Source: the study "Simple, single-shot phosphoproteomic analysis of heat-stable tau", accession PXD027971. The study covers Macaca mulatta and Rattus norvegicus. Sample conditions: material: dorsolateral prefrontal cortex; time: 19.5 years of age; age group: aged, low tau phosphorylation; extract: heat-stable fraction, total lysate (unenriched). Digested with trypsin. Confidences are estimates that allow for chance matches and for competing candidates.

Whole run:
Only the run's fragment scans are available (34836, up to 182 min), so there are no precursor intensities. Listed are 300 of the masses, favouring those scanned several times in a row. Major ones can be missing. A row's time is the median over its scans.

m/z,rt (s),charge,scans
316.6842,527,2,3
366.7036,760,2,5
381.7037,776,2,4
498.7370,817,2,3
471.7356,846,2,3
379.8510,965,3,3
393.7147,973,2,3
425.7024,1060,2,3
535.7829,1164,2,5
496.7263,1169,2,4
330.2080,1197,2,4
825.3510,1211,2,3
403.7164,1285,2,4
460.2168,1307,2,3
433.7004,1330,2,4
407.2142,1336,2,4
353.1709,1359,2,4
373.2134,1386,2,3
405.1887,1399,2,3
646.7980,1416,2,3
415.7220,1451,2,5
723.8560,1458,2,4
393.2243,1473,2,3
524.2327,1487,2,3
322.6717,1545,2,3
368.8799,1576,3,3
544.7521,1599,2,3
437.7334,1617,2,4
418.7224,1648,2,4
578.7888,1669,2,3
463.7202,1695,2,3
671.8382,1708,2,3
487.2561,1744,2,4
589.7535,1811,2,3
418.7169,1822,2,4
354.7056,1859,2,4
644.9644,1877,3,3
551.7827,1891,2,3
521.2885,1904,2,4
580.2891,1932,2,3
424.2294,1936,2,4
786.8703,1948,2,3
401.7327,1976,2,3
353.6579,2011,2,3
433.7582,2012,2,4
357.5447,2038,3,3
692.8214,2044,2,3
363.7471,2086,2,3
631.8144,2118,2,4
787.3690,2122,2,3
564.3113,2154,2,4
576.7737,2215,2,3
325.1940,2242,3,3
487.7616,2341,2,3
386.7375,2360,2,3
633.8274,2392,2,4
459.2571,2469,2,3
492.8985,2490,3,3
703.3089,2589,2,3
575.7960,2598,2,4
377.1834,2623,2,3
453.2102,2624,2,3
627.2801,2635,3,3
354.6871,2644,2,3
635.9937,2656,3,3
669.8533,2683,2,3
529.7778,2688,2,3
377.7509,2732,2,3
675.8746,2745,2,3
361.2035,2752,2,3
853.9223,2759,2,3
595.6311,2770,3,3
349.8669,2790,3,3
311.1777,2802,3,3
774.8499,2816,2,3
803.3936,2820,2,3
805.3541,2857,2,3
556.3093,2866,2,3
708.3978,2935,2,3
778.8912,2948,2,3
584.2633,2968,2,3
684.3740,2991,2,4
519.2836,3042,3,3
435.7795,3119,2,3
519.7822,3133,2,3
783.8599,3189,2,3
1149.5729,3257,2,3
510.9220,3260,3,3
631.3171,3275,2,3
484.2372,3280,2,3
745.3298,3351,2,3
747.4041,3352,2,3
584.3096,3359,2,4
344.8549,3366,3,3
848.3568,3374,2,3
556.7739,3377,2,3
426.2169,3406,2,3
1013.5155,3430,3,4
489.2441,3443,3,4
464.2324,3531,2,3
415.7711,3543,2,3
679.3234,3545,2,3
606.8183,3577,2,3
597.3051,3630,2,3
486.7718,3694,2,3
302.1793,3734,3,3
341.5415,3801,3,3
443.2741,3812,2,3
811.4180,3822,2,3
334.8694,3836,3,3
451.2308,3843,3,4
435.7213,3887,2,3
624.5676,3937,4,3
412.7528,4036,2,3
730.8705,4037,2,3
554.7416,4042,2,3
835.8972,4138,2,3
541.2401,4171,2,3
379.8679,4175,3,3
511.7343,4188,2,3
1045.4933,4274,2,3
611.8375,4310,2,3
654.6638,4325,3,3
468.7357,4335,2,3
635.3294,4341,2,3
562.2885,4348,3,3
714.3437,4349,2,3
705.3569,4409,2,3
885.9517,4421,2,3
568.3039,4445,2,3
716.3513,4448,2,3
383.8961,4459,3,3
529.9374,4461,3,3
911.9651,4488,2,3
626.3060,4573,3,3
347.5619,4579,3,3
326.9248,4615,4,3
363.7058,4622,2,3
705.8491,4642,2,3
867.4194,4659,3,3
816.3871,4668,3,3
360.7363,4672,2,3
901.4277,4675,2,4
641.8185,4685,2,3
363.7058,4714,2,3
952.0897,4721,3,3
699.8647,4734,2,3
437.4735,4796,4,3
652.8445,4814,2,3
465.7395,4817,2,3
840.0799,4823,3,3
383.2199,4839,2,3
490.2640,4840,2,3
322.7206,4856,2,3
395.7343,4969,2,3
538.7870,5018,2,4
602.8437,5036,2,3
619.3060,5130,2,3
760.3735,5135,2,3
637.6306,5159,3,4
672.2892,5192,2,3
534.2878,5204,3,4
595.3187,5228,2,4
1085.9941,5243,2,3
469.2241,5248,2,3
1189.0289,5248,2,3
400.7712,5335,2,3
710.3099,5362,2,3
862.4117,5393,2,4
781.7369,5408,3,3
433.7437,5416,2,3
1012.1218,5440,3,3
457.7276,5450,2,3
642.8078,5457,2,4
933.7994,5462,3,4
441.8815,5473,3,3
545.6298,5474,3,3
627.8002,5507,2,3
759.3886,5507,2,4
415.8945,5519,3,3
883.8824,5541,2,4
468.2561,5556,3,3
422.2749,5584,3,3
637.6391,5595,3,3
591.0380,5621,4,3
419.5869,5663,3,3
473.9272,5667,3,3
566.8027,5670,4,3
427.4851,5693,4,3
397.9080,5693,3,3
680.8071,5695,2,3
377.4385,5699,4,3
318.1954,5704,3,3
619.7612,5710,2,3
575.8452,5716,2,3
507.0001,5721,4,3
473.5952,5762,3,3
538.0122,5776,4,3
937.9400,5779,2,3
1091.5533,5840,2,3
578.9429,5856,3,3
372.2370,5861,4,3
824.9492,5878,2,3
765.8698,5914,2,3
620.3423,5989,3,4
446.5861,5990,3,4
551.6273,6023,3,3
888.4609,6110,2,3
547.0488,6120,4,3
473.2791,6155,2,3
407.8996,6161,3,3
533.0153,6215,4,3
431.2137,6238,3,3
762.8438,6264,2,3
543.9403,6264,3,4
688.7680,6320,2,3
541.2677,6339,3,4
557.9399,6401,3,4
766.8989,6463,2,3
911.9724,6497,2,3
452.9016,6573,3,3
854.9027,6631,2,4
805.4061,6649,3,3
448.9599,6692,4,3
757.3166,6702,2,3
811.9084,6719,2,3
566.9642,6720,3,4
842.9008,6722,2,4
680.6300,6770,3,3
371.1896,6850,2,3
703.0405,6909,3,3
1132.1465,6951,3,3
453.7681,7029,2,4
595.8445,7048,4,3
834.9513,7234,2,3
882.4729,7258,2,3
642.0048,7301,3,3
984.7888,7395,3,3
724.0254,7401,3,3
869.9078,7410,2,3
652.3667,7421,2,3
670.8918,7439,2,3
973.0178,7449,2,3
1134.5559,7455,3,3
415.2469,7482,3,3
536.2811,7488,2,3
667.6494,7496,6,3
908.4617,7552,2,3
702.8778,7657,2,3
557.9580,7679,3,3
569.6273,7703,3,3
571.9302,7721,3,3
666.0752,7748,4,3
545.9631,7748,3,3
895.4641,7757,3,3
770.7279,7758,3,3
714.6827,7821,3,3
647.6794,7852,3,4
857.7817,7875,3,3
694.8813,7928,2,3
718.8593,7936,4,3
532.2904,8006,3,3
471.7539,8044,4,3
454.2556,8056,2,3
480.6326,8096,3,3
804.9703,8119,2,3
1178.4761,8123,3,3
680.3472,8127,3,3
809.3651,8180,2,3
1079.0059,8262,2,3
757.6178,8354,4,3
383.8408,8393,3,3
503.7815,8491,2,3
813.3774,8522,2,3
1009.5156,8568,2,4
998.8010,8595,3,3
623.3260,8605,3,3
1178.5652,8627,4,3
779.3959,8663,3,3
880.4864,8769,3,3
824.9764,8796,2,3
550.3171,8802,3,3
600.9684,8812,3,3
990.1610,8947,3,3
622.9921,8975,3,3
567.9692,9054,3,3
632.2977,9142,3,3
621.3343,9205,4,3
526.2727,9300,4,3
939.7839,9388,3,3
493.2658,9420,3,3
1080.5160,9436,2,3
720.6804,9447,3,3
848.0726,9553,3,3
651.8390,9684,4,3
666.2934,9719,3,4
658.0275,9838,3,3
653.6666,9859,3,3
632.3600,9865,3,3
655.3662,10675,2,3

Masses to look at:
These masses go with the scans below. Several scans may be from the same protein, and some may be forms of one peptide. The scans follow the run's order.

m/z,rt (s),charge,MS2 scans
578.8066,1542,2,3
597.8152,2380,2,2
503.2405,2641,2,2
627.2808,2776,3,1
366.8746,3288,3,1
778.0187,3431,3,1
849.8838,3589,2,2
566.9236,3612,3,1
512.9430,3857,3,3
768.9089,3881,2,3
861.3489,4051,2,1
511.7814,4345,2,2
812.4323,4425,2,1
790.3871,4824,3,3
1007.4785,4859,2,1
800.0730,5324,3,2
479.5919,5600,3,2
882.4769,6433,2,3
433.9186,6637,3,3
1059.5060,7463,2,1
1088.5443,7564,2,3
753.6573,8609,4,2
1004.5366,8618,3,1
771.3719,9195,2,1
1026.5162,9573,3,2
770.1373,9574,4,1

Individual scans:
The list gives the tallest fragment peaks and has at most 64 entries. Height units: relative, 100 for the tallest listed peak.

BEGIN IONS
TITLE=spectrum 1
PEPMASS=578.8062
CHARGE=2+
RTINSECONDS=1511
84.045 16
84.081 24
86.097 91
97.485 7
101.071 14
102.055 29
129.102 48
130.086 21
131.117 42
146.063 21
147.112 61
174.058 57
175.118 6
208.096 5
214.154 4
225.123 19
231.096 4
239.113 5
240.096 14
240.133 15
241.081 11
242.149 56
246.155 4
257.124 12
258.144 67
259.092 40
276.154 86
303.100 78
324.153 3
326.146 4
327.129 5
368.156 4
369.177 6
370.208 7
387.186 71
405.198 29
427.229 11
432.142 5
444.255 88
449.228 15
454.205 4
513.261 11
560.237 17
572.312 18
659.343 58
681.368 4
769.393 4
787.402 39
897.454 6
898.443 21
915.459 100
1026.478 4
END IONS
Peak annotations:
175.118 y1 +R
246.155 y2 +A
444.255 y4 +PT
572.312 y5 +Q
659.343 y6 +S
787.402 y7 +Q
915.459 y8 +Q
242.149 b2 +LQ
370.208 b3 +Q
427.229 y4-NH3
769.393 y7-H2O
897.454 y8-H2O
449.228 y8-H2O 2+
513.261 y9-H2O 2+
225.123 b2-NH3
214.154 a2
257.124 internal QQ
84.045 imm. Q-NH3
86.097 imm. L/I
101.071 imm. Q
Peptide matches:
1. LQQQSQPTAR, 99%
Protein: Bassoon presynaptic cytomatrix protein (BSN, F7G7A7)

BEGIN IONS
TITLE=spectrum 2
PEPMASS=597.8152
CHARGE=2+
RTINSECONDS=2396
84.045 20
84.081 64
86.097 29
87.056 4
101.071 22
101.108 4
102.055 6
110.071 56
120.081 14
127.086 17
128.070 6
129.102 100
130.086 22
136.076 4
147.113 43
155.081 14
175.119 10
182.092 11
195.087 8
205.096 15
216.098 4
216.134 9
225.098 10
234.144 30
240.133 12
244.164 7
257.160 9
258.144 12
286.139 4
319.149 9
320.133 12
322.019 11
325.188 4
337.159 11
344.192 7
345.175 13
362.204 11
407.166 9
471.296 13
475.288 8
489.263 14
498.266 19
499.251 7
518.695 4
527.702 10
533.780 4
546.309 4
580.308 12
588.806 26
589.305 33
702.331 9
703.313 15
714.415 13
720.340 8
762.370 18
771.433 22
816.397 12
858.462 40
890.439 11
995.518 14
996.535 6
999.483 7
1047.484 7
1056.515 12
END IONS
Peak annotations:
147.113 y1 +K
234.144 y2 +S
362.204 y3 +Q
475.288 y4 +L
714.415 y7 +PAA
771.433 y8 +G
858.462 y9 +S
995.518 y10 +H
498.266 y10 2+
533.780 y11 2+ +A
337.159 b3 +QAH
720.340 b8
129.102 y1-H2O
130.086 y1-NH3
216.134 y2-H2O
344.192 y3-H2O
345.175 y3-NH3
489.263 y10-H2O 2+
182.092 b2-H2O
319.149 b3-H2O
320.133 b3-NH3
407.166 b4-NH3
702.331 b8-H2O
703.313 b8-NH3
816.397 b9-NH3
101.071 a1
588.806 prec-H2O 2+
589.305 prec-NH3 2+
127.086 internal GP-CO
155.081 internal GP
216.098 internal QS
225.098 internal HS
240.133 internal PAA
84.045 imm. Q-NH3
84.081 imm. K-NH3
86.097 imm. L/I
101.108 imm. K
110.071 imm. H
Peptide matches:
1. QAHSGPAALQSK, 99%
Protein: Bassoon presynaptic cytomatrix protein (BSN, F7G7A7)

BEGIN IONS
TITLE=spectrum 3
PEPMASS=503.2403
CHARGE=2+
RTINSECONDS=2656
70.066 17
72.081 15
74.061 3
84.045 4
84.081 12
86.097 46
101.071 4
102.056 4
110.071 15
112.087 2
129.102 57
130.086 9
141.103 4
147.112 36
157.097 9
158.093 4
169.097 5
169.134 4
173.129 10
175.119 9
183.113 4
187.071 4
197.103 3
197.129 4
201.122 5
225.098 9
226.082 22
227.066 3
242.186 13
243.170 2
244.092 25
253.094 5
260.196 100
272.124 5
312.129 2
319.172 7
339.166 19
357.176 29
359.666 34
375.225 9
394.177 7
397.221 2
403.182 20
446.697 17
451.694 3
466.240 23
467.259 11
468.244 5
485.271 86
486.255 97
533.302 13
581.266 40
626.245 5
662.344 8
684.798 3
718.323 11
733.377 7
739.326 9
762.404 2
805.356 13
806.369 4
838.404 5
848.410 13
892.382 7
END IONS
Peak annotations:
175.119 y1 +R
319.172 y3 +SG
466.240 y4 +F
581.266 y5 +D
718.323 y6 +H
359.666 y6 2+
805.356 y7 +S
403.182 y7 2+
892.382 y8 +S
446.697 y8 2+
201.122 b2 +LS
158.093 y1-NH3
394.177 y7-H2O 2+
183.113 b2-H2O
173.129 a2
312.129 internal SSH
86.097 imm. L/I
110.071 imm. H
112.087 imm. R-NH3
Peptide matches:
1. LSSHDFSGR, 99%
Protein: Bassoon presynaptic cytomatrix protein (BSN, F7G7A7)

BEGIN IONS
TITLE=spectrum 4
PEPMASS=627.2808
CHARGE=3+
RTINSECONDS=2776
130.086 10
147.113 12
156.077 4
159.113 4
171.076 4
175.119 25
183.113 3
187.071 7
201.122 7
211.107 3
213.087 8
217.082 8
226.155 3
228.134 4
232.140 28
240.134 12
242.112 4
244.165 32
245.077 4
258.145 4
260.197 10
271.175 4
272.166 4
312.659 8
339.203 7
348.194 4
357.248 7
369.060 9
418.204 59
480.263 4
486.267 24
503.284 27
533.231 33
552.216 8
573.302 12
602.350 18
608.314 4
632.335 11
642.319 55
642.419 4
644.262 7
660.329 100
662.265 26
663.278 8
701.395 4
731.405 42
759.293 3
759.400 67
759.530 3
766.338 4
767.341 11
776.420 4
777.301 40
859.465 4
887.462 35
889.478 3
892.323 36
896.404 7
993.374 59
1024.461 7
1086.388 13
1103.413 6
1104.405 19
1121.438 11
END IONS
Peak annotations:
175.119 y1 +R
232.140 y2 +G
418.204 y4 +GE
533.231 y5 +D
777.301 y7 +DE
892.323 y8 +D
993.374 y9 +T
1121.438 y10 +Q
486.267 b4
573.302 b5 +S
660.329 b6 +S
759.400 b7 +V
887.462 b8 +Q
644.262 y6-H2O
759.293 y7-H2O
1103.413 y10-H2O
1104.405 y10-NH3
552.216 y10-H2O 2+
642.319 b6-H2O
632.335 a6
731.405 a7
859.465 a8
187.071 internal GE
217.082 internal TD
228.134 internal VQ
245.077 internal DE
Peptide matches:
1. RITDSSVQTDDEDGEGR, 99%
Protein: Bassoon presynaptic cytomatrix protein (BSN, F7G7A7)

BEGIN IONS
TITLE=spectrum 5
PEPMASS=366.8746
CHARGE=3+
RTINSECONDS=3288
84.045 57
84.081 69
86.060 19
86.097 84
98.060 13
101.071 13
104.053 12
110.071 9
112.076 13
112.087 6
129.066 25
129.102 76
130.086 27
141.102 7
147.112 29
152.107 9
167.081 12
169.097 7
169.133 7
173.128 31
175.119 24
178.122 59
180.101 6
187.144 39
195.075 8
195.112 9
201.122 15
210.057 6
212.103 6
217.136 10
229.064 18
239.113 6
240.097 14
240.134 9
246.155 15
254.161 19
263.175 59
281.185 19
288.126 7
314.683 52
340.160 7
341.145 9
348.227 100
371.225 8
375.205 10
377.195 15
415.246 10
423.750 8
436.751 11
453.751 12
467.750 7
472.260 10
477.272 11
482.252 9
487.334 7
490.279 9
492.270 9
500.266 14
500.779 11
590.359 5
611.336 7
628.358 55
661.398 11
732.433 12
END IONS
Peak annotations:
147.112 y1 +K
375.205 y3 +PM
628.358 y5 +PR
314.683 y5 2+
371.225 y6 2+ +L
129.102 y1-H2O
130.086 y1-NH3
611.336 y5-NH3
239.113 b2-H2O
240.097 b2-NH3
340.160 b3-H2O
341.145 b3-NH3
467.750 b8-H2O 2+
101.071 a1
482.252 internal PRPM
84.045 imm. Q-NH3
84.081 imm. K-NH3
86.097 imm. L/I
104.053 imm. M
112.087 imm. R-NH3
Peptide matches:
1. QQTLPRPMK, 99%
Protein: Bassoon presynaptic cytomatrix protein (BSN, F7G7A7)

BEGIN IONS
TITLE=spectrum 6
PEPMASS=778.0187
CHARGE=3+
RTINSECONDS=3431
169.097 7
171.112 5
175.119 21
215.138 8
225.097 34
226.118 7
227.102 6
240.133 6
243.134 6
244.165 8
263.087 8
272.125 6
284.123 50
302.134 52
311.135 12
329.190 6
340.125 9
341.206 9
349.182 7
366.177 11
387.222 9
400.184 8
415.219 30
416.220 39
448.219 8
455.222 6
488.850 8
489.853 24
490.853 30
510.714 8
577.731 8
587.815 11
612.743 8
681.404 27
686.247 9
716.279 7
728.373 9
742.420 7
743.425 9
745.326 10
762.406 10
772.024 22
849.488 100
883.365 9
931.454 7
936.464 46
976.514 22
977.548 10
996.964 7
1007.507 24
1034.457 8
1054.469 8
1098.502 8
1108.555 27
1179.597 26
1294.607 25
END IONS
Peak annotations:
175.119 y1 +R
762.406 y8
936.464 y10 +SS
1007.507 y11 +A
1108.555 y12 +T
1179.597 y13 +A
1294.607 y14 +D
996.964 y21 2+
1054.469 y22 2+ +D
225.097 b2 +HS
340.125 b3 +D
686.247 b7
612.743 b12 2+
329.190 y7-H2O 2+
416.220 y9-H2O 2+
883.365 b9-H2O
510.714 b10-H2O 2+
772.024 prec-H2O 3+
Peptide matches:
1. HSDSGSDSKHDATASSSSAAATVR, 90%
Protein: Bassoon presynaptic cytomatrix protein (BSN, F7G7A7)

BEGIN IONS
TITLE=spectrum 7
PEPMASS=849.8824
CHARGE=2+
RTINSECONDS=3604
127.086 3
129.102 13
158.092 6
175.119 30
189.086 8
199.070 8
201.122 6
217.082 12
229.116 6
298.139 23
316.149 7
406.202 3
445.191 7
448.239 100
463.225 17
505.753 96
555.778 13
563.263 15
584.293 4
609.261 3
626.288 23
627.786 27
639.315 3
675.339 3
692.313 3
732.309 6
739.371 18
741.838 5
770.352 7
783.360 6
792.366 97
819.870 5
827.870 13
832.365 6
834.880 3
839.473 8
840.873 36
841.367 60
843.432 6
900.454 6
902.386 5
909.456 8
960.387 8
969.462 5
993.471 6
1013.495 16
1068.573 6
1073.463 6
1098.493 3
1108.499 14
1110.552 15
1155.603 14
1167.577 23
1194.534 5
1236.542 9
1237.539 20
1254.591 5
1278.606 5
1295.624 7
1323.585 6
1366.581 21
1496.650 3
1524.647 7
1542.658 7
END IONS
Peak annotations:
175.119 y1 +R
406.202 y4 +GSS
463.225 y5 +G
626.288 y6 +Y
739.371 y7 +I
448.239 y8 2+ +R
505.753 y9 2+ +D
563.263 y10 2+ +D
627.786 y11 2+ +E
692.313 y12 2+ +E
741.838 y13 2+ +V
792.366 y14 2+ +T
217.082 b2 +DT
316.149 b3 +V
445.191 b4 +E
960.387 b8
1073.463 b9 +I
1236.542 b10 +Y
1524.647 b14
158.092 y1-NH3
609.261 y6-NH3
993.471 y9-NH3
1108.499 y10-NH3
1237.539 y11-NH3
1366.581 y12-NH3
783.360 y14-H2O 2+
199.070 b2-H2O
298.139 b3-H2O
189.086 a2
1496.650 a14
840.873 prec-H2O 2+
841.367 prec-NH3 2+
201.122 internal TV
229.116 internal VE
Peptide matches:
1. DTVEEDDRIYGGSSR, 99%
Protein: Bassoon presynaptic cytomatrix protein (BSN, F7G7A7)

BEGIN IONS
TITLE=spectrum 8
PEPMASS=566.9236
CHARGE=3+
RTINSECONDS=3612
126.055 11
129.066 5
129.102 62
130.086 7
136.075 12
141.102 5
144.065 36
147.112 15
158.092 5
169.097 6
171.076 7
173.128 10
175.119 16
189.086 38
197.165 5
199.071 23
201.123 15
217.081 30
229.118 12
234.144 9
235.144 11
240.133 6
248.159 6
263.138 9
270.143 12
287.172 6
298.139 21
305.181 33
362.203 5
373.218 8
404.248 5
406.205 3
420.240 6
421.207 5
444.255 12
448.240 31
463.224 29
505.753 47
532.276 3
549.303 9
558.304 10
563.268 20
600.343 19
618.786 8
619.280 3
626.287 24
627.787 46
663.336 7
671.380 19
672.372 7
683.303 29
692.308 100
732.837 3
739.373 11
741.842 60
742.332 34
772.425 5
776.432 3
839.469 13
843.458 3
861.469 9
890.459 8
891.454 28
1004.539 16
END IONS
The same neutral mass as scan 7, in a different charge state and at about the same time. Recurring here: that scan's y6, y7, y8 2+, y9 2+, y10 2+, y11 2+, y12 2+ and y13 2+.
Peak annotations:
175.119 y1 +R
406.205 y4 +GSS
463.224 y5 +G
626.287 y6 +Y
739.373 y7 +I
448.240 y8 2+ +R
505.753 y9 2+ +D
563.268 y10 2+ +D
627.787 y11 2+ +E
692.308 y12 2+ +E
741.842 y13 2+ +V
217.081 b2 +DT
158.092 y1-NH3
618.786 y11-H2O 2+
619.280 y11-NH3 2+
683.303 y12-H2O 2+
732.837 y13-H2O 2+
199.071 b2-H2O
298.139 b3-H2O
189.086 a2
173.128 internal TV-CO
201.123 internal TV
229.118 internal VE
136.075 imm. Y
Peptide matches:
1. DTVEEDDRIYGGSSR, 99%
Protein: Bassoon presynaptic cytomatrix protein (BSN, F7G7A7)
Looks chimeric with: KTTTLSGTAPAAGVAPTR [z=3] - y3 373.218, y4 444.255, y6 600.343, y7 671.380, y9 839.469, b9 861.469

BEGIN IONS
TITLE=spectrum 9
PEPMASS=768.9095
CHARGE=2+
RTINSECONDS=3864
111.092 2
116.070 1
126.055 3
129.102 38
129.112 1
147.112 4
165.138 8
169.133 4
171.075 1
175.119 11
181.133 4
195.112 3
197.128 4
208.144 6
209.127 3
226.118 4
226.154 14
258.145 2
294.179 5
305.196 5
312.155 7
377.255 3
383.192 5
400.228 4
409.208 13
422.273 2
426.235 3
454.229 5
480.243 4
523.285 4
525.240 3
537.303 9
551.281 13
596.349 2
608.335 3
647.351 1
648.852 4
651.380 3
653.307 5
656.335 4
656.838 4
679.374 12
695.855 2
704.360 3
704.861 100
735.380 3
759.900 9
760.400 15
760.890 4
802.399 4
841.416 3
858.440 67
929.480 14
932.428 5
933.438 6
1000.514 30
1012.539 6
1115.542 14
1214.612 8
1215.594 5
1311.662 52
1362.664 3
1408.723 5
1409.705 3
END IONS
Peak annotations:
175.119 y1 +R
647.351 y7
704.360 y8 +G
858.440 y10 +PG
929.480 y11 +A
1000.514 y12 +A
1115.542 y13 +D
1214.612 y14 +V
1311.662 y15 +P
656.335 y15 2+
1408.723 y16 +P
704.861 y16 2+
226.154 b2 +KP
422.273 b4 +PV
537.303 b5 +D
608.335 b6 +A
679.374 b7 +A
841.416 y10-NH3
695.855 y16-H2O 2+
208.144 b2-H2O
209.127 b2-NH3
305.196 b3-H2O
651.380 a7
759.900 prec-H2O 2+
760.400 prec-NH3 2+
169.133 internal PV-CO
195.112 internal PP
197.128 internal PV
226.118 internal APG
294.179 internal PPV
312.155 internal PVD
383.192 internal PVDA
409.208 internal PPVD
454.229 internal PVDAA
480.243 internal PPVDA
551.281 internal PPVDAA
129.112 imm. R
656.838 y15 2+ 13C
Peptide matches:
1. KPPVDAAPGGGSGALSR, 99%
Protein: Bassoon presynaptic cytomatrix protein (BSN, F7G7A7)

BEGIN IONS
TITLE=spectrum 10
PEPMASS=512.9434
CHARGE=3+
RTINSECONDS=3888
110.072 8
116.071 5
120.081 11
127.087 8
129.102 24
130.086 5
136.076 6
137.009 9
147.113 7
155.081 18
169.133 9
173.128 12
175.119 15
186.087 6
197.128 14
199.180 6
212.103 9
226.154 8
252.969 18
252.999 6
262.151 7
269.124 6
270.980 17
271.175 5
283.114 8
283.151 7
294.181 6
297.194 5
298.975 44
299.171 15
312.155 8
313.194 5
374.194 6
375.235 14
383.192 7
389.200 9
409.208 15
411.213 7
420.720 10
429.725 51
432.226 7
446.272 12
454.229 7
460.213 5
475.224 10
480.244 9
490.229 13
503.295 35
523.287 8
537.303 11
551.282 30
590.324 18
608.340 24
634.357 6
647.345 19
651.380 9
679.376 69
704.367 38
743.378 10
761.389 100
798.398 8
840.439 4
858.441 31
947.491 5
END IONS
The same neutral mass as scan 9, at another charge and at about the same time. The peaks in common include that scan's b2, b5, b6, b7, y1, y7, y8 and y10.
Peak annotations:
175.119 y1 +R
262.151 y2 +S
375.235 y3 +L
446.272 y4 +A
503.295 y5 +G
590.324 y6 +S
647.345 y7 +G
704.367 y8 +G
761.389 y9 +G
858.441 y10 +P
429.725 y10 2+
226.154 b2 +KP
537.303 b5 +PVD
608.340 b6 +A
679.376 b7 +A
947.491 b11
743.378 y9-H2O
420.720 y10-H2O 2+
651.380 a7
127.087 internal PG-CO
155.081 internal PG
169.133 internal PV-CO
197.128 internal PV
212.103 internal PGG
269.124 internal PGGG
294.181 internal PPV
312.155 internal PVD
383.192 internal PVDA
409.208 internal PPVD
454.229 internal PVDAA
480.244 internal PPVDA
551.282 internal PPVDAA
Peptide matches:
1. KPPVDAAPGGGSGALSR, 99%
Protein: Bassoon presynaptic cytomatrix protein (BSN, F7G7A7)

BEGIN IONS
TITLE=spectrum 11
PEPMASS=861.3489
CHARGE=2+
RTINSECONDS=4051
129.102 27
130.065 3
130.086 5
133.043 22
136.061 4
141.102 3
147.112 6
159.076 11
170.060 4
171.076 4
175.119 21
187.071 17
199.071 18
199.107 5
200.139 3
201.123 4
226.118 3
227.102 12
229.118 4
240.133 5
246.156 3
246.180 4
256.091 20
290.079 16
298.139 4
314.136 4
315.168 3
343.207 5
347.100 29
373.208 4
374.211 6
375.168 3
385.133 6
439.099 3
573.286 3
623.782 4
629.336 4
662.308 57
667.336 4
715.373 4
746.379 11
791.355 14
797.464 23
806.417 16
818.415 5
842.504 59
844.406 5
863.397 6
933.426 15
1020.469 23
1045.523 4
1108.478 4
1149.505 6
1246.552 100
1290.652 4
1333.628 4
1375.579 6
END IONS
Peak annotations:
175.119 y1 +R
662.308 y5
791.355 y6 +E
933.426 y8 +AA
1020.469 y9 +S
1149.505 y10 +E
1246.552 y11 +P
623.782 y11 2+
1375.579 y12 +E
187.071 b2 +DA
347.100 b3 +C(cam)
159.076 a2
199.107 internal EP-CO
227.102 internal EP
290.079 internal C(cam)E
298.139 internal AEP
314.136 internal PES
133.043 imm. C(cam)
Peptide matches:
1. DAC(cam)EPESAAEPC(cam)MVR, 99%
Protein: Bassoon presynaptic cytomatrix protein (BSN, F7G7A7)

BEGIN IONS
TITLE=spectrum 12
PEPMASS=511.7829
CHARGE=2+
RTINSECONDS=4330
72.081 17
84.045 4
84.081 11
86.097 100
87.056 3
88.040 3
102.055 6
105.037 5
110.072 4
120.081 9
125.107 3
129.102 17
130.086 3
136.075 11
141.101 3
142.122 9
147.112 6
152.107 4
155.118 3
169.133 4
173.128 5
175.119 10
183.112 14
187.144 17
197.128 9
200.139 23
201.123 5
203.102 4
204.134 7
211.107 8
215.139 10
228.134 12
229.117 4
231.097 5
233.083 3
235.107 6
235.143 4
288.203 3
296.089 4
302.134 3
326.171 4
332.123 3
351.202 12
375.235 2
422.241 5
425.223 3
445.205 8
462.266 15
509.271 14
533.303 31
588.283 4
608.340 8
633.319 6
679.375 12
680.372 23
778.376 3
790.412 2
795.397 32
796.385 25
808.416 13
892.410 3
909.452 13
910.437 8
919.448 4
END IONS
Peak annotations:
147.112 y1 +K
204.134 y2 +G
351.202 y3 +F
422.241 y4 +A
509.271 y5 +S
608.340 y6 +V
679.375 y7 +A
808.416 y8 +E
215.139 b2 +LT
129.102 y1-H2O
130.086 y1-NH3
790.412 y8-H2O
197.128 b2-H2O
326.171 b3-H2O
187.144 a2
203.102 internal TE-CO
231.097 internal TE
302.134 internal TEA
72.081 imm. V
84.045 imm. E-H2O
84.081 imm. K-NH3
86.097 imm. L/I
102.055 imm. E
120.081 imm. F
Peptide matches:
1. LTEAVSAFGK, 90%
Protein: Bassoon presynaptic cytomatrix protein (BSN, F7G7A7)
Looks chimeric with: LNDFASTVR [z=2] - y1 175.119, b2 228.134, y3 375.235, y4 462.266, y5 533.303, y6 680.372, y7 795.397

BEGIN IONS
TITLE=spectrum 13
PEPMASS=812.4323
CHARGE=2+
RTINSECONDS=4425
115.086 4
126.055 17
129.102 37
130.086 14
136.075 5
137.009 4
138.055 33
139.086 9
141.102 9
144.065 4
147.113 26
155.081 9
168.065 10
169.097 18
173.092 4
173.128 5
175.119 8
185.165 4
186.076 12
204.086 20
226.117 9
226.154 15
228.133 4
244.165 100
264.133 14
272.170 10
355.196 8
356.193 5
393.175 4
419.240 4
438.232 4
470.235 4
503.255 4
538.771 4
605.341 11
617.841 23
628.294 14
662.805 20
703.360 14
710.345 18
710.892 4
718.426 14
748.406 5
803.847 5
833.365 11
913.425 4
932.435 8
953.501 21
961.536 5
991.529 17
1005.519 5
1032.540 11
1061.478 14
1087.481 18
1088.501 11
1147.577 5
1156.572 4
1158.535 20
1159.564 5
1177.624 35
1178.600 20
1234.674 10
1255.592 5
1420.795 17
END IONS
Peak annotations:
147.113 y1 +K
244.165 y2 +P
703.360 y7
953.501 y9 +HI
1234.674 y12 +PAI
617.841 y12 2+
355.196 b4
605.341 b6 +IH
718.426 b7 +I
961.536 b10 +TAA
1177.624 b12 +TD
129.102 y1-H2O
130.086 y1-NH3
226.154 y2-H2O
169.097 b2-H2O
138.055 ox HexNAc fragment
144.065 ox HexNAc fragment
168.065 ox HexNAc-2H2O
186.076 ox HexNAc-H2O
204.086 ox HexNAc
710.892 Y0 2+
155.081 internal TA-H2O
173.092 internal TA
419.240 internal PAIH
Peptide matches:
1. VSPAIHITAATDPK with O-linked sugar of composition HexNAc1 (+203.079 Da) (unlocalised), 90%
Protein: Bassoon presynaptic cytomatrix protein (BSN, F7G7A7)

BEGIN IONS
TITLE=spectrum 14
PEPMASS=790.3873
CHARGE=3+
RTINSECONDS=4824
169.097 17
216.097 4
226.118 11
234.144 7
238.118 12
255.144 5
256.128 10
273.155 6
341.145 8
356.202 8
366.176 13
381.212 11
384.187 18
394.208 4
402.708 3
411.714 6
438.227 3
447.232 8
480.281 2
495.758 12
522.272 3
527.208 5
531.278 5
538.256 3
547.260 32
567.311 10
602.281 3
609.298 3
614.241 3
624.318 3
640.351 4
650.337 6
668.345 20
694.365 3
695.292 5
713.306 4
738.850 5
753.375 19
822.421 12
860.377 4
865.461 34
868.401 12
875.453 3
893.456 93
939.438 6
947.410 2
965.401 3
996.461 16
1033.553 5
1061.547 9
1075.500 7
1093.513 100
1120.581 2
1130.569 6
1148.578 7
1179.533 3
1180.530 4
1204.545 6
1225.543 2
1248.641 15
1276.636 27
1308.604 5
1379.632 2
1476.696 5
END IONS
Peak annotations:
234.144 y2 +SK
381.212 y3 +F
480.281 y4 +V
567.311 y5 +S
753.375 y7 +GE
868.401 y8 +D
939.438 y9 +A
996.461 y10 +G
1093.513 y11 +P
547.260 y11 2+
1308.604 y13 +SQ
1379.632 y14 +A
1476.696 y15 +P
738.850 y15 2+
356.202 b4
668.345 b8
822.421 b10 +PG
411.714 b10 2+
893.456 b11 +A
447.232 b11 2+
495.758 b12 2+ +P
1061.547 b13 +A
531.278 b13 2+
1148.578 b14 +S
1276.636 b15 +Q
1075.500 y11-H2O
538.256 y11-H2O 2+
1204.545 y12-NH3
602.281 y12-H2O 2+
650.337 b8-H2O
402.708 b10-H2O 2+
875.453 b11-H2O
438.227 b11-H2O 2+
522.272 b13-H2O 2+
1130.569 b14-H2O
640.351 a8
865.461 a11
1033.553 a13
1120.581 a14
1248.641 a15
169.097 internal AP
216.097 internal SQ
226.118 internal QP
238.118 internal GTP-H2O
256.128 internal GTP
341.145 internal PGAD
384.187 internal PASQ
394.208 internal PGAPA
527.208 internal PGADGE
Peptide matches:
1. AGARPGGTPGAPASQPGADGESVFSK, 99%
Protein: Bassoon presynaptic cytomatrix protein (BSN, F7G7A7)

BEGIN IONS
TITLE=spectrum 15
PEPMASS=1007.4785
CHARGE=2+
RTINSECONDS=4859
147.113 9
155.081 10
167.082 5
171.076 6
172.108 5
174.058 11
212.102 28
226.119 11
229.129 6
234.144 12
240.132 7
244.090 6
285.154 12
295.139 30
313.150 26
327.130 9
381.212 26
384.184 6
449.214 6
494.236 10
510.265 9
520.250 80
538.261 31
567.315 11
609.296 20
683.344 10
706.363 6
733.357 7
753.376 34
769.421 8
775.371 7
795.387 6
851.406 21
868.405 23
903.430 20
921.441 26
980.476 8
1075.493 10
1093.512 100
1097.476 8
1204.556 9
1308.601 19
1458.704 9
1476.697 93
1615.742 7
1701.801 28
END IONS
Relative to scan 14, the neutral mass is about 355.20 Da lighter. Recurring here: scan 14's y2, y3, y5, y7, y8, y11, y13 and y15. Shifted by that mass: scan 14's b8 to 313.150 (b4 here), b11 to 538.261 (b7 here), b15 to 921.441 (b11 here).
Peak annotations:
147.113 y1 +K
234.144 y2 +S
381.212 y3 +F
567.315 y5 +SV
753.376 y7 +GE
868.405 y8 +D
1093.512 y11 +PGA
1308.601 y13 +SQ
1476.697 y15 +PA
1701.801 y18 +PGA
851.406 y18 2+
155.081 b2 +PG
212.102 b3 +G
313.150 b4 +T
538.261 b7 +PGA
921.441 b11
1075.493 y11-H2O
1204.556 y12-NH3
295.139 b4-H2O
449.214 b6-H2O
520.250 b7-H2O
775.371 b10-H2O
903.430 b11-H2O
1615.742 b19-H2O
285.154 a4
510.265 a7
226.119 internal QP
240.132 internal APA
384.184 internal PASQ
Peptide matches:
1. PGGTPGAPASQPGADGESVFSK, 99%
Protein: Bassoon presynaptic cytomatrix protein (BSN, F7G7A7)

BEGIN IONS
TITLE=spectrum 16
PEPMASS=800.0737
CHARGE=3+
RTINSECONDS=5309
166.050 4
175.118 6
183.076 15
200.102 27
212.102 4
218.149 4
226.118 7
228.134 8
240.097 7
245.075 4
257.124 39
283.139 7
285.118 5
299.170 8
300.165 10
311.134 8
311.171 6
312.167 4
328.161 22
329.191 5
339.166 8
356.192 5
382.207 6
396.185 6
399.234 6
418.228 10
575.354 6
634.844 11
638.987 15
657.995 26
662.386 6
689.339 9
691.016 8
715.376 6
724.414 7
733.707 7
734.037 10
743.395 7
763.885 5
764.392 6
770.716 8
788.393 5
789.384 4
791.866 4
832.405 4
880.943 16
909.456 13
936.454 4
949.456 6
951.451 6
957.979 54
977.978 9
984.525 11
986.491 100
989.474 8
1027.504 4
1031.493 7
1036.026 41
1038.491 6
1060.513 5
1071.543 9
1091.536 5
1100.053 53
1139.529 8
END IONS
Peak annotations:
175.118 y1 +R
329.191 y3 +PG
724.414 y7
984.525 y9 +PY
634.844 y11 2+ +QR
763.885 y13 2+ +EE
880.943 y15 2+ +PH
909.456 y16 2+ +G
957.979 y17 2+ +P
986.491 y18 2+ +G
1036.026 y19 2+ +V
1071.543 y20 2+ +A
1100.053 y21 2+ +G
733.707 y21 3+
200.102 b2 +AQ
257.124 b3 +G
328.161 b4 +A
312.167 y3-NH3
977.978 y18-NH3 2+
1027.504 y19-NH3 2+
1091.536 y21-NH3 2+
183.076 b2-NH3
240.097 b3-NH3
311.134 b4-NH3
300.165 a4
212.102 internal GPG
226.118 internal PQ
228.134 internal GAV
283.139 internal PQG
299.170 internal QGL
311.171 internal VGPG
356.192 internal QGAV
734.037 y21 3+ 13C
764.392 y13 2+ 13C
Peptide matches:
1. AQGAVGPGPHEEQRPYPQGLPGR, 99%
Protein: Bassoon presynaptic cytomatrix protein (BSN, F7G7A7)

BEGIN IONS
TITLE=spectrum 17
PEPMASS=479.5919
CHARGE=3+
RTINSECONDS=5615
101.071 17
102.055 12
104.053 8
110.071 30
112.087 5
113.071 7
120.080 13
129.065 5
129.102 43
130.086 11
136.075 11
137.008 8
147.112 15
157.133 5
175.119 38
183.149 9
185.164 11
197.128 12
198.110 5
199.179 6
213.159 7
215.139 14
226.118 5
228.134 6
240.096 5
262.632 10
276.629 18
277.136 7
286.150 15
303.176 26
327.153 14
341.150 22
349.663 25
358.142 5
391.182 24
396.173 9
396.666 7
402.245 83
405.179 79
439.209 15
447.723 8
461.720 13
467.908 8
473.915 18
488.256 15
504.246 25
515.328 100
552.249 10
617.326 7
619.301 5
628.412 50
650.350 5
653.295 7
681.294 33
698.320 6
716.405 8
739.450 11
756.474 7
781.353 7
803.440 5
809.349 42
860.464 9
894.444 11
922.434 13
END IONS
Peak annotations:
175.119 y1 +R
303.176 y2 +Q
402.245 y3 +V
515.328 y4 +L
628.412 y5 +L
756.474 y6 +Q
650.350 y10 2+
552.249 b4
276.629 b4 2+
681.294 b5 +E
341.150 b5 2+
809.349 b6 +Q
405.179 b6 2+
922.434 b7 +L
461.720 b7 2+
286.150 y2-NH3
739.450 y6-NH3
277.136 b2-NH3
396.173 b6-H2O 2+
396.666 b6-NH3 2+
653.295 a5
781.353 a6
894.444 a7
473.915 prec-NH3 3+
185.164 internal LV-CO
213.159 internal LV
228.134 internal VQ
101.071 imm. Q
102.055 imm. E
110.071 imm. H
112.087 imm. R-NH3
Peptide matches:
1. HREEEQLLVQR, 99%
Protein: Bassoon presynaptic cytomatrix protein (BSN, F7G7A7)

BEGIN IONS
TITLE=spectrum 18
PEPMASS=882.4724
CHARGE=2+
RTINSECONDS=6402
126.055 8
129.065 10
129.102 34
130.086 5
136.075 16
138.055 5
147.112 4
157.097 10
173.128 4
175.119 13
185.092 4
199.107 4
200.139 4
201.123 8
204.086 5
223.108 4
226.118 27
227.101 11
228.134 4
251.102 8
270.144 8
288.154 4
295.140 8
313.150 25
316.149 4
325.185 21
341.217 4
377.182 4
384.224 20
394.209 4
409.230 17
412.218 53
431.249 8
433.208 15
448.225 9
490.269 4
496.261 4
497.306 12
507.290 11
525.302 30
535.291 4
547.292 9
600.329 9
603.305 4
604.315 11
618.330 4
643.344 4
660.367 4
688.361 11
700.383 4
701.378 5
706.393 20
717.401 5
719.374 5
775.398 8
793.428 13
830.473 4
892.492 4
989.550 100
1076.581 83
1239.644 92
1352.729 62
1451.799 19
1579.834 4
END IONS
Peak annotations:
175.119 y1 +R
409.230 y3 +PH
496.261 y4 +S
706.393 y6 +PL
793.428 y7 +S
892.492 y8 +V
989.550 y9 +P
1076.581 y10 +S
1239.644 y11 +Y
1352.729 y12 +L
1451.799 y13 +V
185.092 b2 +SP
313.150 b3 +Q
412.218 b4 +V
525.302 b5 +L
688.361 b6 +Y
775.398 b7 +S
717.401 y13-H2O 2+
295.140 b3-H2O
394.209 b4-H2O
507.290 b5-H2O
157.097 a2
384.224 a4
497.306 a5
660.367 a6
173.128 internal LS-CO
200.139 internal QV-CO
201.123 internal LS
223.108 internal YS-CO
226.118 internal PQ
228.134 internal QV
251.102 internal YS
325.185 internal PQV
341.217 internal QVL
136.075 imm. Y
Peptide matches:
1. SPQVLYSPVSPLSPHR, 99%
Protein: Bassoon presynaptic cytomatrix protein (BSN, F7G7A7)

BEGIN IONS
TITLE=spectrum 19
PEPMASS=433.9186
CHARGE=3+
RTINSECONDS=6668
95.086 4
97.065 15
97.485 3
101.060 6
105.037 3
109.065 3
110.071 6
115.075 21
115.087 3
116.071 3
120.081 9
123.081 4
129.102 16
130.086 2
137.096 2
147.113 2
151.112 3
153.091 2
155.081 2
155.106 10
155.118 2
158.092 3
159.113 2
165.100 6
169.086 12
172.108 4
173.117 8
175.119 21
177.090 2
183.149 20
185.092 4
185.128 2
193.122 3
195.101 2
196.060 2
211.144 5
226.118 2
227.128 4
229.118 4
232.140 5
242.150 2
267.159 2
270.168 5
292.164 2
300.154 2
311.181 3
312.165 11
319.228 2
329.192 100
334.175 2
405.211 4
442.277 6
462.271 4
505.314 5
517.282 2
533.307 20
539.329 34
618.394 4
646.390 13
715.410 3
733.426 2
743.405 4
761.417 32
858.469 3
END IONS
Peak annotations:
175.119 y1 +R
232.140 y2 +G
329.192 y3 +P
165.100 y3 2+
442.277 y4 +I
539.329 y5 +P
270.168 y5 2+
292.164 b2 +KY
462.271 b4 +GL
533.307 b5 +A
267.159 b5 2+
646.390 b6 +L
761.417 b7 +D
858.469 b8 +P
158.092 y1-NH3
311.181 y3-H2O
312.165 y3-NH3
743.405 b7-H2O
505.314 a5
618.394 a6
733.426 a7
155.081 internal PG
183.149 internal PI-CO
185.128 internal LA
211.144 internal PI
229.118 internal LD
242.150 internal GLA
300.154 internal ALD
334.175 internal YGL
405.211 internal YGLA
Peptide matches:
1. KYGLALDPIPGR, 99%
Protein: Bassoon presynaptic cytomatrix protein (BSN, F7G7A7)

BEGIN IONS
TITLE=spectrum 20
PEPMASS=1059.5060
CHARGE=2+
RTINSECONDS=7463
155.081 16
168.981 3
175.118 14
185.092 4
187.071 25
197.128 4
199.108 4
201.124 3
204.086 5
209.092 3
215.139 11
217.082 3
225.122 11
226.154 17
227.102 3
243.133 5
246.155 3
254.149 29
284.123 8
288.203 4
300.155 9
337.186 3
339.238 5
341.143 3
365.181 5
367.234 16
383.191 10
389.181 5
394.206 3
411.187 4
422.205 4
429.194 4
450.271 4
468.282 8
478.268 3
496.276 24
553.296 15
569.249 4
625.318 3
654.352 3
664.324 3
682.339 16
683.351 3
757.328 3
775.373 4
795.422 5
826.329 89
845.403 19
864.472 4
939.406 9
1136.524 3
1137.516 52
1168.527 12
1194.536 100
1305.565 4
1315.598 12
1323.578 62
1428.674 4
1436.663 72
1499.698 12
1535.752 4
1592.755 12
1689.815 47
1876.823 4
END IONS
Peak annotations:
175.118 y1 +R
246.155 y2 +A
569.249 y4 +C(cam)Y
826.329 y6 +PC(cam)
939.406 y7 +L
1137.516 y9 +PT
1194.536 y10 +G
1323.578 y11 +E
1436.663 y12 +L
1592.755 y14 +GV
1689.815 y15 +P
845.403 y15 2+
243.133 b2 +EL
300.155 b3 +G
429.194 b4 +E
682.339 b7 +PGV
795.422 b8 +L
1305.565 y11-H2O
225.122 b2-H2O
411.187 b4-H2O
664.324 b7-H2O
215.139 a2
155.081 internal PG
187.071 internal GE
199.108 internal PT
209.092 internal EP-H2O
227.102 internal EP
254.149 internal PGV
284.123 internal GEP
341.143 internal GEPG
367.234 internal PGVL
383.191 internal EPGV
496.276 internal PGVLE
553.296 internal PGVLEG
Peptide matches:
1. ELGEPGVLEGPTLPC(cam)C(cam)YAR, 99%
Protein: Bassoon presynaptic cytomatrix protein (BSN, F7G7A7)

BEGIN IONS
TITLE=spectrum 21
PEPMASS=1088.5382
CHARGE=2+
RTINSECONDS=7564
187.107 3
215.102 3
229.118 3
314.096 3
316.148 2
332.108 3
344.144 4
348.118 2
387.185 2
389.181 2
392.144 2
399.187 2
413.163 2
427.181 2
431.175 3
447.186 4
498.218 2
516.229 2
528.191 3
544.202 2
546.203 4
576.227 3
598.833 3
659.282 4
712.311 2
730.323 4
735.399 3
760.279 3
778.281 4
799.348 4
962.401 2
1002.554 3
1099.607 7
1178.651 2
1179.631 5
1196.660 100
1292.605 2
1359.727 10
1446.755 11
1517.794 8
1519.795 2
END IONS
Peak annotations:
735.399 y7
1002.554 y10 +PAV
1099.607 y11 +P
1196.660 y12 +P
598.833 y12 2+
1359.727 y13 +Y
1446.755 y14 +S
1517.794 y15 +A
215.102 b2 +DV
344.144 b3 +E
431.175 b4 +S
546.203 b5 +D
659.282 b6 +L
730.323 b7 +A
1178.651 y12-H2O
1179.631 y12-NH3
413.163 b4-H2O
528.191 b5-H2O
712.311 b7-H2O
799.348 b8-H2O
962.401 b9-H2O
187.107 a2
316.148 a3
229.118 internal VE
314.096 internal ESD-H2O
332.108 internal ESD
387.185 internal SDLA
Peptide matches:
1. DVESDLASYPPPAVSSSLVSR, 99%
Protein: Bassoon presynaptic cytomatrix protein (BSN, F7G7A7)

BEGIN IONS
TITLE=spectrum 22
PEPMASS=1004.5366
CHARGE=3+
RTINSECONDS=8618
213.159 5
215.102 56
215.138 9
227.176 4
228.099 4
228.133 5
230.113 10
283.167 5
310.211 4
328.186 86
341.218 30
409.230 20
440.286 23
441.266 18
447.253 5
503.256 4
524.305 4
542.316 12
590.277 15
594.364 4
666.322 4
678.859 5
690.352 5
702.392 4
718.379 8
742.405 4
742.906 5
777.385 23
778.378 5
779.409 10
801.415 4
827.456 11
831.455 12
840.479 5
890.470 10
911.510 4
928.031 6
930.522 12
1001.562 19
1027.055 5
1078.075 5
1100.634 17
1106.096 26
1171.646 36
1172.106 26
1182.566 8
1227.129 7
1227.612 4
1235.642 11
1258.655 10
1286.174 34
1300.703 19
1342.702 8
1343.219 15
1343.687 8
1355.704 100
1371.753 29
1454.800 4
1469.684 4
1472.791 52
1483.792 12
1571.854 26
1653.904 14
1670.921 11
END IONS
Peak annotations:
409.230 y3 +PHR
666.322 y6 +GAE
779.409 y7 +L
503.256 y9 2+ +PE
1258.655 y12 +GPV
1355.704 y13 +P
1483.792 y14 +K
742.405 y14 2+
1653.904 y16 +GL
827.456 y16 2+
1027.055 y20 2+
1106.096 y22 2+ +GT
1235.642 y24 2+ +QM
1286.174 y25 2+ +T
1342.702 y26 2+ +I
215.102 b2 +DV
328.186 b3 +L
441.266 b4 +I
542.316 b5 +T
801.415 b7 +QM
1227.129 y24-NH3 2+
524.305 b5-H2O
1227.612 b12-H2O
213.159 internal VL
215.138 internal IT
227.176 internal LI
230.113 internal TQ
742.906 y14 2+ 13C
Peptide matches:
1. DVLITQMGTAQSIGLKPGPVPELGAEPHR, 99%
Protein: Bassoon presynaptic cytomatrix protein (BSN, F7G7A7)

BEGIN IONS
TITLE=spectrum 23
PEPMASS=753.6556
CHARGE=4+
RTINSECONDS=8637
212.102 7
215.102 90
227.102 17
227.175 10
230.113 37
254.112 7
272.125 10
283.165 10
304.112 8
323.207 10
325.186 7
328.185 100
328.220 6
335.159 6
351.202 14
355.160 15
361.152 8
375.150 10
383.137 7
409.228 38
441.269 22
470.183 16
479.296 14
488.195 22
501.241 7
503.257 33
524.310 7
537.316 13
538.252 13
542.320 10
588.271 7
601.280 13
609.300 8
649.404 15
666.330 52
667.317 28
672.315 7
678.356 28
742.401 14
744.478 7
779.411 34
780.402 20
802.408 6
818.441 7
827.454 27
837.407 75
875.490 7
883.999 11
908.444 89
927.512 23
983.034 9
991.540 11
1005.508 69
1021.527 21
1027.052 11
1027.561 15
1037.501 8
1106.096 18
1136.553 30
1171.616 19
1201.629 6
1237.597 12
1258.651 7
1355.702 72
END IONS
Same neutral mass as scan 22, in a different charge state and at about the same time. Recurring here: that scan's y7, y9 2+, y12, y13, y14 2+, y16 2+, y20 2+ and y22 2+.
Peak annotations:
409.228 y3 +PHR
666.330 y6 +GAE
779.411 y7 +L
1005.508 y9 +PE
503.257 y9 2+
1201.629 y11 +PV
1258.651 y12 +G
1355.702 y13 +P
678.356 y13 2+
742.401 y14 2+ +K
827.454 y16 2+ +GL
883.999 y17 2+ +I
927.512 y18 2+ +S
991.540 y19 2+ +Q
1027.052 y20 2+ +A
1106.096 y22 2+ +GT
1171.616 y23 2+ +M
215.102 b2 +DV
328.185 b3 +L
441.269 b4 +I
542.320 b5 +T
875.490 y17-NH3 2+
983.034 y19-NH3 2+
524.310 b5-H2O
212.102 internal TQ-H2O
227.102 internal PE
227.175 internal LI
230.113 internal TQ
328.220 internal LIT
351.202 internal PGPV
355.160 internal GAEP
361.152 internal TQM
1027.561 y20 2+ 13C
Peptide matches:
1. DVLITQMGTAQSIGLKPGPVPELGAEPHR, 99%
Protein: Bassoon presynaptic cytomatrix protein (BSN, F7G7A7)

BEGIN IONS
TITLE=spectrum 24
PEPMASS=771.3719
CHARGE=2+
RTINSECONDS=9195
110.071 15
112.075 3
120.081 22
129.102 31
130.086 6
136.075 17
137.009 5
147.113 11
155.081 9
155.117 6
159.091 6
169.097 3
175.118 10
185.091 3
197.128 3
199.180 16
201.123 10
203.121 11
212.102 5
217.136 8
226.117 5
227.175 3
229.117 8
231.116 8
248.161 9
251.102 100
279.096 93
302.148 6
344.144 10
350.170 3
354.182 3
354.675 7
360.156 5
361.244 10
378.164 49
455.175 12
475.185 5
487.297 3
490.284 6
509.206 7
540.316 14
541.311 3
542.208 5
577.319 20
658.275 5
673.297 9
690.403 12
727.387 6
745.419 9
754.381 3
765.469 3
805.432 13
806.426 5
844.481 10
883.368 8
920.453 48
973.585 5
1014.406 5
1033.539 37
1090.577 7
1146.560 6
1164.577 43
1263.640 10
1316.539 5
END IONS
Peak annotations:
147.113 y1 +K
248.161 y2 +T
361.244 y3 +L
490.284 y4 +E
577.319 y5 +S
690.403 y6 +I
805.432 y7 +D
920.453 y8 +D
1033.539 y9 +I
1164.577 y10 +M
1263.640 y11 +V
279.096 b2 +N(deam)Y
378.164 b3 +V
509.206 b4 +M
129.102 y1-H2O
130.086 y1-NH3
1146.560 y10-H2O
360.156 b3-H2O
251.102 a2
350.170 a3
201.123 internal IS
203.121 internal VM-CO
229.117 internal ID
231.116 internal VM
344.144 internal IDD
475.185 internal MIDD
136.075 imm. Y
Peptide matches:
1. N(deam)YVMIDDISELTK, 98%
Protein: Bassoon presynaptic cytomatrix protein (BSN, F7G7A7)

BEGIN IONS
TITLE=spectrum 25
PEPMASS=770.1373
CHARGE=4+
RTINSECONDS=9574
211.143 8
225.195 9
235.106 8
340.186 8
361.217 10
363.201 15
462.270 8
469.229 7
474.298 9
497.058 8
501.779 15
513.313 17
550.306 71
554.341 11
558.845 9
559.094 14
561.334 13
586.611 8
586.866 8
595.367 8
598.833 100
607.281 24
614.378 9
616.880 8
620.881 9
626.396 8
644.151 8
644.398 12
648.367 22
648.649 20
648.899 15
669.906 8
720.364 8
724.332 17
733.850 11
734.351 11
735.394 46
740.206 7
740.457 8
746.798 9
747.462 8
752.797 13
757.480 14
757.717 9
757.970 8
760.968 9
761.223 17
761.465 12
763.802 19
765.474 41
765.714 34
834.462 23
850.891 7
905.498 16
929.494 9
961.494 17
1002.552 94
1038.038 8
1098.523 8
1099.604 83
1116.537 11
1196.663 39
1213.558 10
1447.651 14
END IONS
Against scan 21, this peptide measures about 901.46 Da heavier. The peaks in common include that scan's y7, y10, y11, y12 and y12 2+. Moved by the same mass: scan 21's b5 to 1447.651 (b13 here).
Peak annotations:
361.217 y3 +VSR
474.298 y4 +L
561.334 y5 +S
648.367 y6 +S
735.394 y7 +S
834.462 y8 +V
905.498 y9 +A
1002.552 y10 +P
501.779 y10 2+
1099.604 y11 +P
550.306 y11 2+
1196.663 y12 +P
598.833 y12 2+
235.106 b2 +FS
1447.651 b13
724.332 b13 2+
850.891 b16-H2O 2+
211.143 internal PI
340.186 internal PIE
363.201 internal PPPA
462.270 internal PPPAV
469.229 internal PIEE
Peptide matches:
1. FSPIEEAKDVESDLASYPPPAVSSSLVSR, 90%
Protein: Bassoon presynaptic cytomatrix protein (BSN, F7G7A7)

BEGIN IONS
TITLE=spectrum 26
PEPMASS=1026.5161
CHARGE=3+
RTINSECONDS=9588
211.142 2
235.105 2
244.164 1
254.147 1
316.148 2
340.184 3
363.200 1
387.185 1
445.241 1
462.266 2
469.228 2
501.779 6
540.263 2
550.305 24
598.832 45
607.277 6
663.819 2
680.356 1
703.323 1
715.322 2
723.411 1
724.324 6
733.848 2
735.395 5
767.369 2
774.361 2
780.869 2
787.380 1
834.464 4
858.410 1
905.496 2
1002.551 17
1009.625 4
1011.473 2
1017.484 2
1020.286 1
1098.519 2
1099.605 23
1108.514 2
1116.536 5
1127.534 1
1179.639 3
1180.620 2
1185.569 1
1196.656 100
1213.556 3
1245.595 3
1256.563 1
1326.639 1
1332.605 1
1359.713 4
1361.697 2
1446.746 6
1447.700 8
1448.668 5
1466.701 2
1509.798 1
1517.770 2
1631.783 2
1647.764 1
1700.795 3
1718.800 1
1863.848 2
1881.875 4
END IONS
Same neutral mass as scan 25, in a different charge state and at about the same time. The peaks in common include scan 25's y8, y9, y10, y10 2+, y11, y11 2+, y12 and y12 2+.
Peak annotations:
735.395 y7
834.464 y8 +V
905.496 y9 +A
1002.551 y10 +P
501.779 y10 2+
1099.605 y11 +P
550.305 y11 2+
1196.656 y12 +P
598.832 y12 2+
1359.713 y13 +Y
680.356 y13 2+
1446.746 y14 +S
1517.770 y15 +A
235.105 b2 +FS
445.241 b4 +PI
703.323 b6 +EE
774.361 b7 +A
1017.484 b9 +KD
1116.536 b10 +V
1245.595 b11 +E
1332.605 b12 +S
724.324 b13 2+ +D
780.869 b14 2+ +L
1631.783 b15 +A
1718.800 b16 +S
1881.875 b17 +Y
1179.639 y12-NH3
715.322 b13-H2O 2+
1700.795 b16-H2O
1863.848 b17-H2O
211.142 internal PI
316.148 internal VES
340.184 internal PIE
363.200 internal PPPA
387.185 internal SDLA
462.266 internal PPPAV
469.228 internal PIEE
540.263 internal PIEEA
Peptide matches:
1. FSPIEEAKDVESDLASYPPPAVSSSLVSR, 99%
Protein: Bassoon presynaptic cytomatrix protein (BSN, F7G7A7)

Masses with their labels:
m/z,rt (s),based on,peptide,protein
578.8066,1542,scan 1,LQQQSQPTAR,BSN
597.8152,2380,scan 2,QAHSGPAALQSK,BSN
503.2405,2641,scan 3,LSSHDFSGR,BSN
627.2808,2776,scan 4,RITDSSVQTDDEDGEGR,BSN
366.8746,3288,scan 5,QQTLPRPMK,BSN
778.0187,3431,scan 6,HSDSGSDSKHDATASSSSAAATVR,BSN
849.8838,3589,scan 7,DTVEEDDRIYGGSSR,BSN
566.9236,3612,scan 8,DTVEEDDRIYGGSSR,BSN
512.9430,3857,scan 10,KPPVDAAPGGGSGALSR,BSN
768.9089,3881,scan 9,KPPVDAAPGGGSGALSR,BSN
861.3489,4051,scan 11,DAC(cam)EPESAAEPC(cam)MVR,BSN
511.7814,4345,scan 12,LTEAVSAFGK,BSN
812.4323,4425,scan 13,"VSPAIHITAATDPK, carrying O-linked sugar of composition HexNAc1 (+203.079 Da) at an undetermined site",BSN
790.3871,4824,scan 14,AGARPGGTPGAPASQPGADGESVFSK,BSN
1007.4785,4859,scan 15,PGGTPGAPASQPGADGESVFSK,BSN
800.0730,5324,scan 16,AQGAVGPGPHEEQRPYPQGLPGR,BSN
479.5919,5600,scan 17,HREEEQLLVQR,BSN
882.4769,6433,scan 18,SPQVLYSPVSPLSPHR,BSN
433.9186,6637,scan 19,KYGLALDPIPGR,BSN
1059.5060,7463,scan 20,ELGEPGVLEGPTLPC(cam)C(cam)YAR,BSN
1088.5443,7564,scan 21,DVESDLASYPPPAVSSSLVSR,BSN
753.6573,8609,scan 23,DVLITQMGTAQSIGLKPGPVPELGAEPHR,BSN
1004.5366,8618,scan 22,DVLITQMGTAQSIGLKPGPVPELGAEPHR,BSN
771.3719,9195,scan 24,N(deam)YVMIDDISELTK,BSN
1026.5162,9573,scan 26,FSPIEEAKDVESDLASYPPPAVSSSLVSR,BSN
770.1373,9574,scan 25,FSPIEEAKDVESDLASYPPPAVSSSLVSR,BSN

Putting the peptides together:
- Scans 1, 2, 3, 4, 5, 6, 7, 8, 9, 10, 11, 12, 13, 14, 15, 16, 17, 18, 19, 20, 21, 22, 23, 24, 25 and 26: 22 peptides of Bassoon presynaptic cytomatrix protein (BSN, F7G7A7). These scans cover residues 1475-1486, 1597-1625, 1739-1761, 2117-2133, 2186-2196, 2346-2377, 2418-2441, 2466-2479, 2572-2587, 2618-2626, 3012-3024, 3050-3068, 3154-3182, 3211-3225, 3237-3245, 3511-3522, 3595-3604, 3669-3694 and 3707-3716 of its 3722 residues.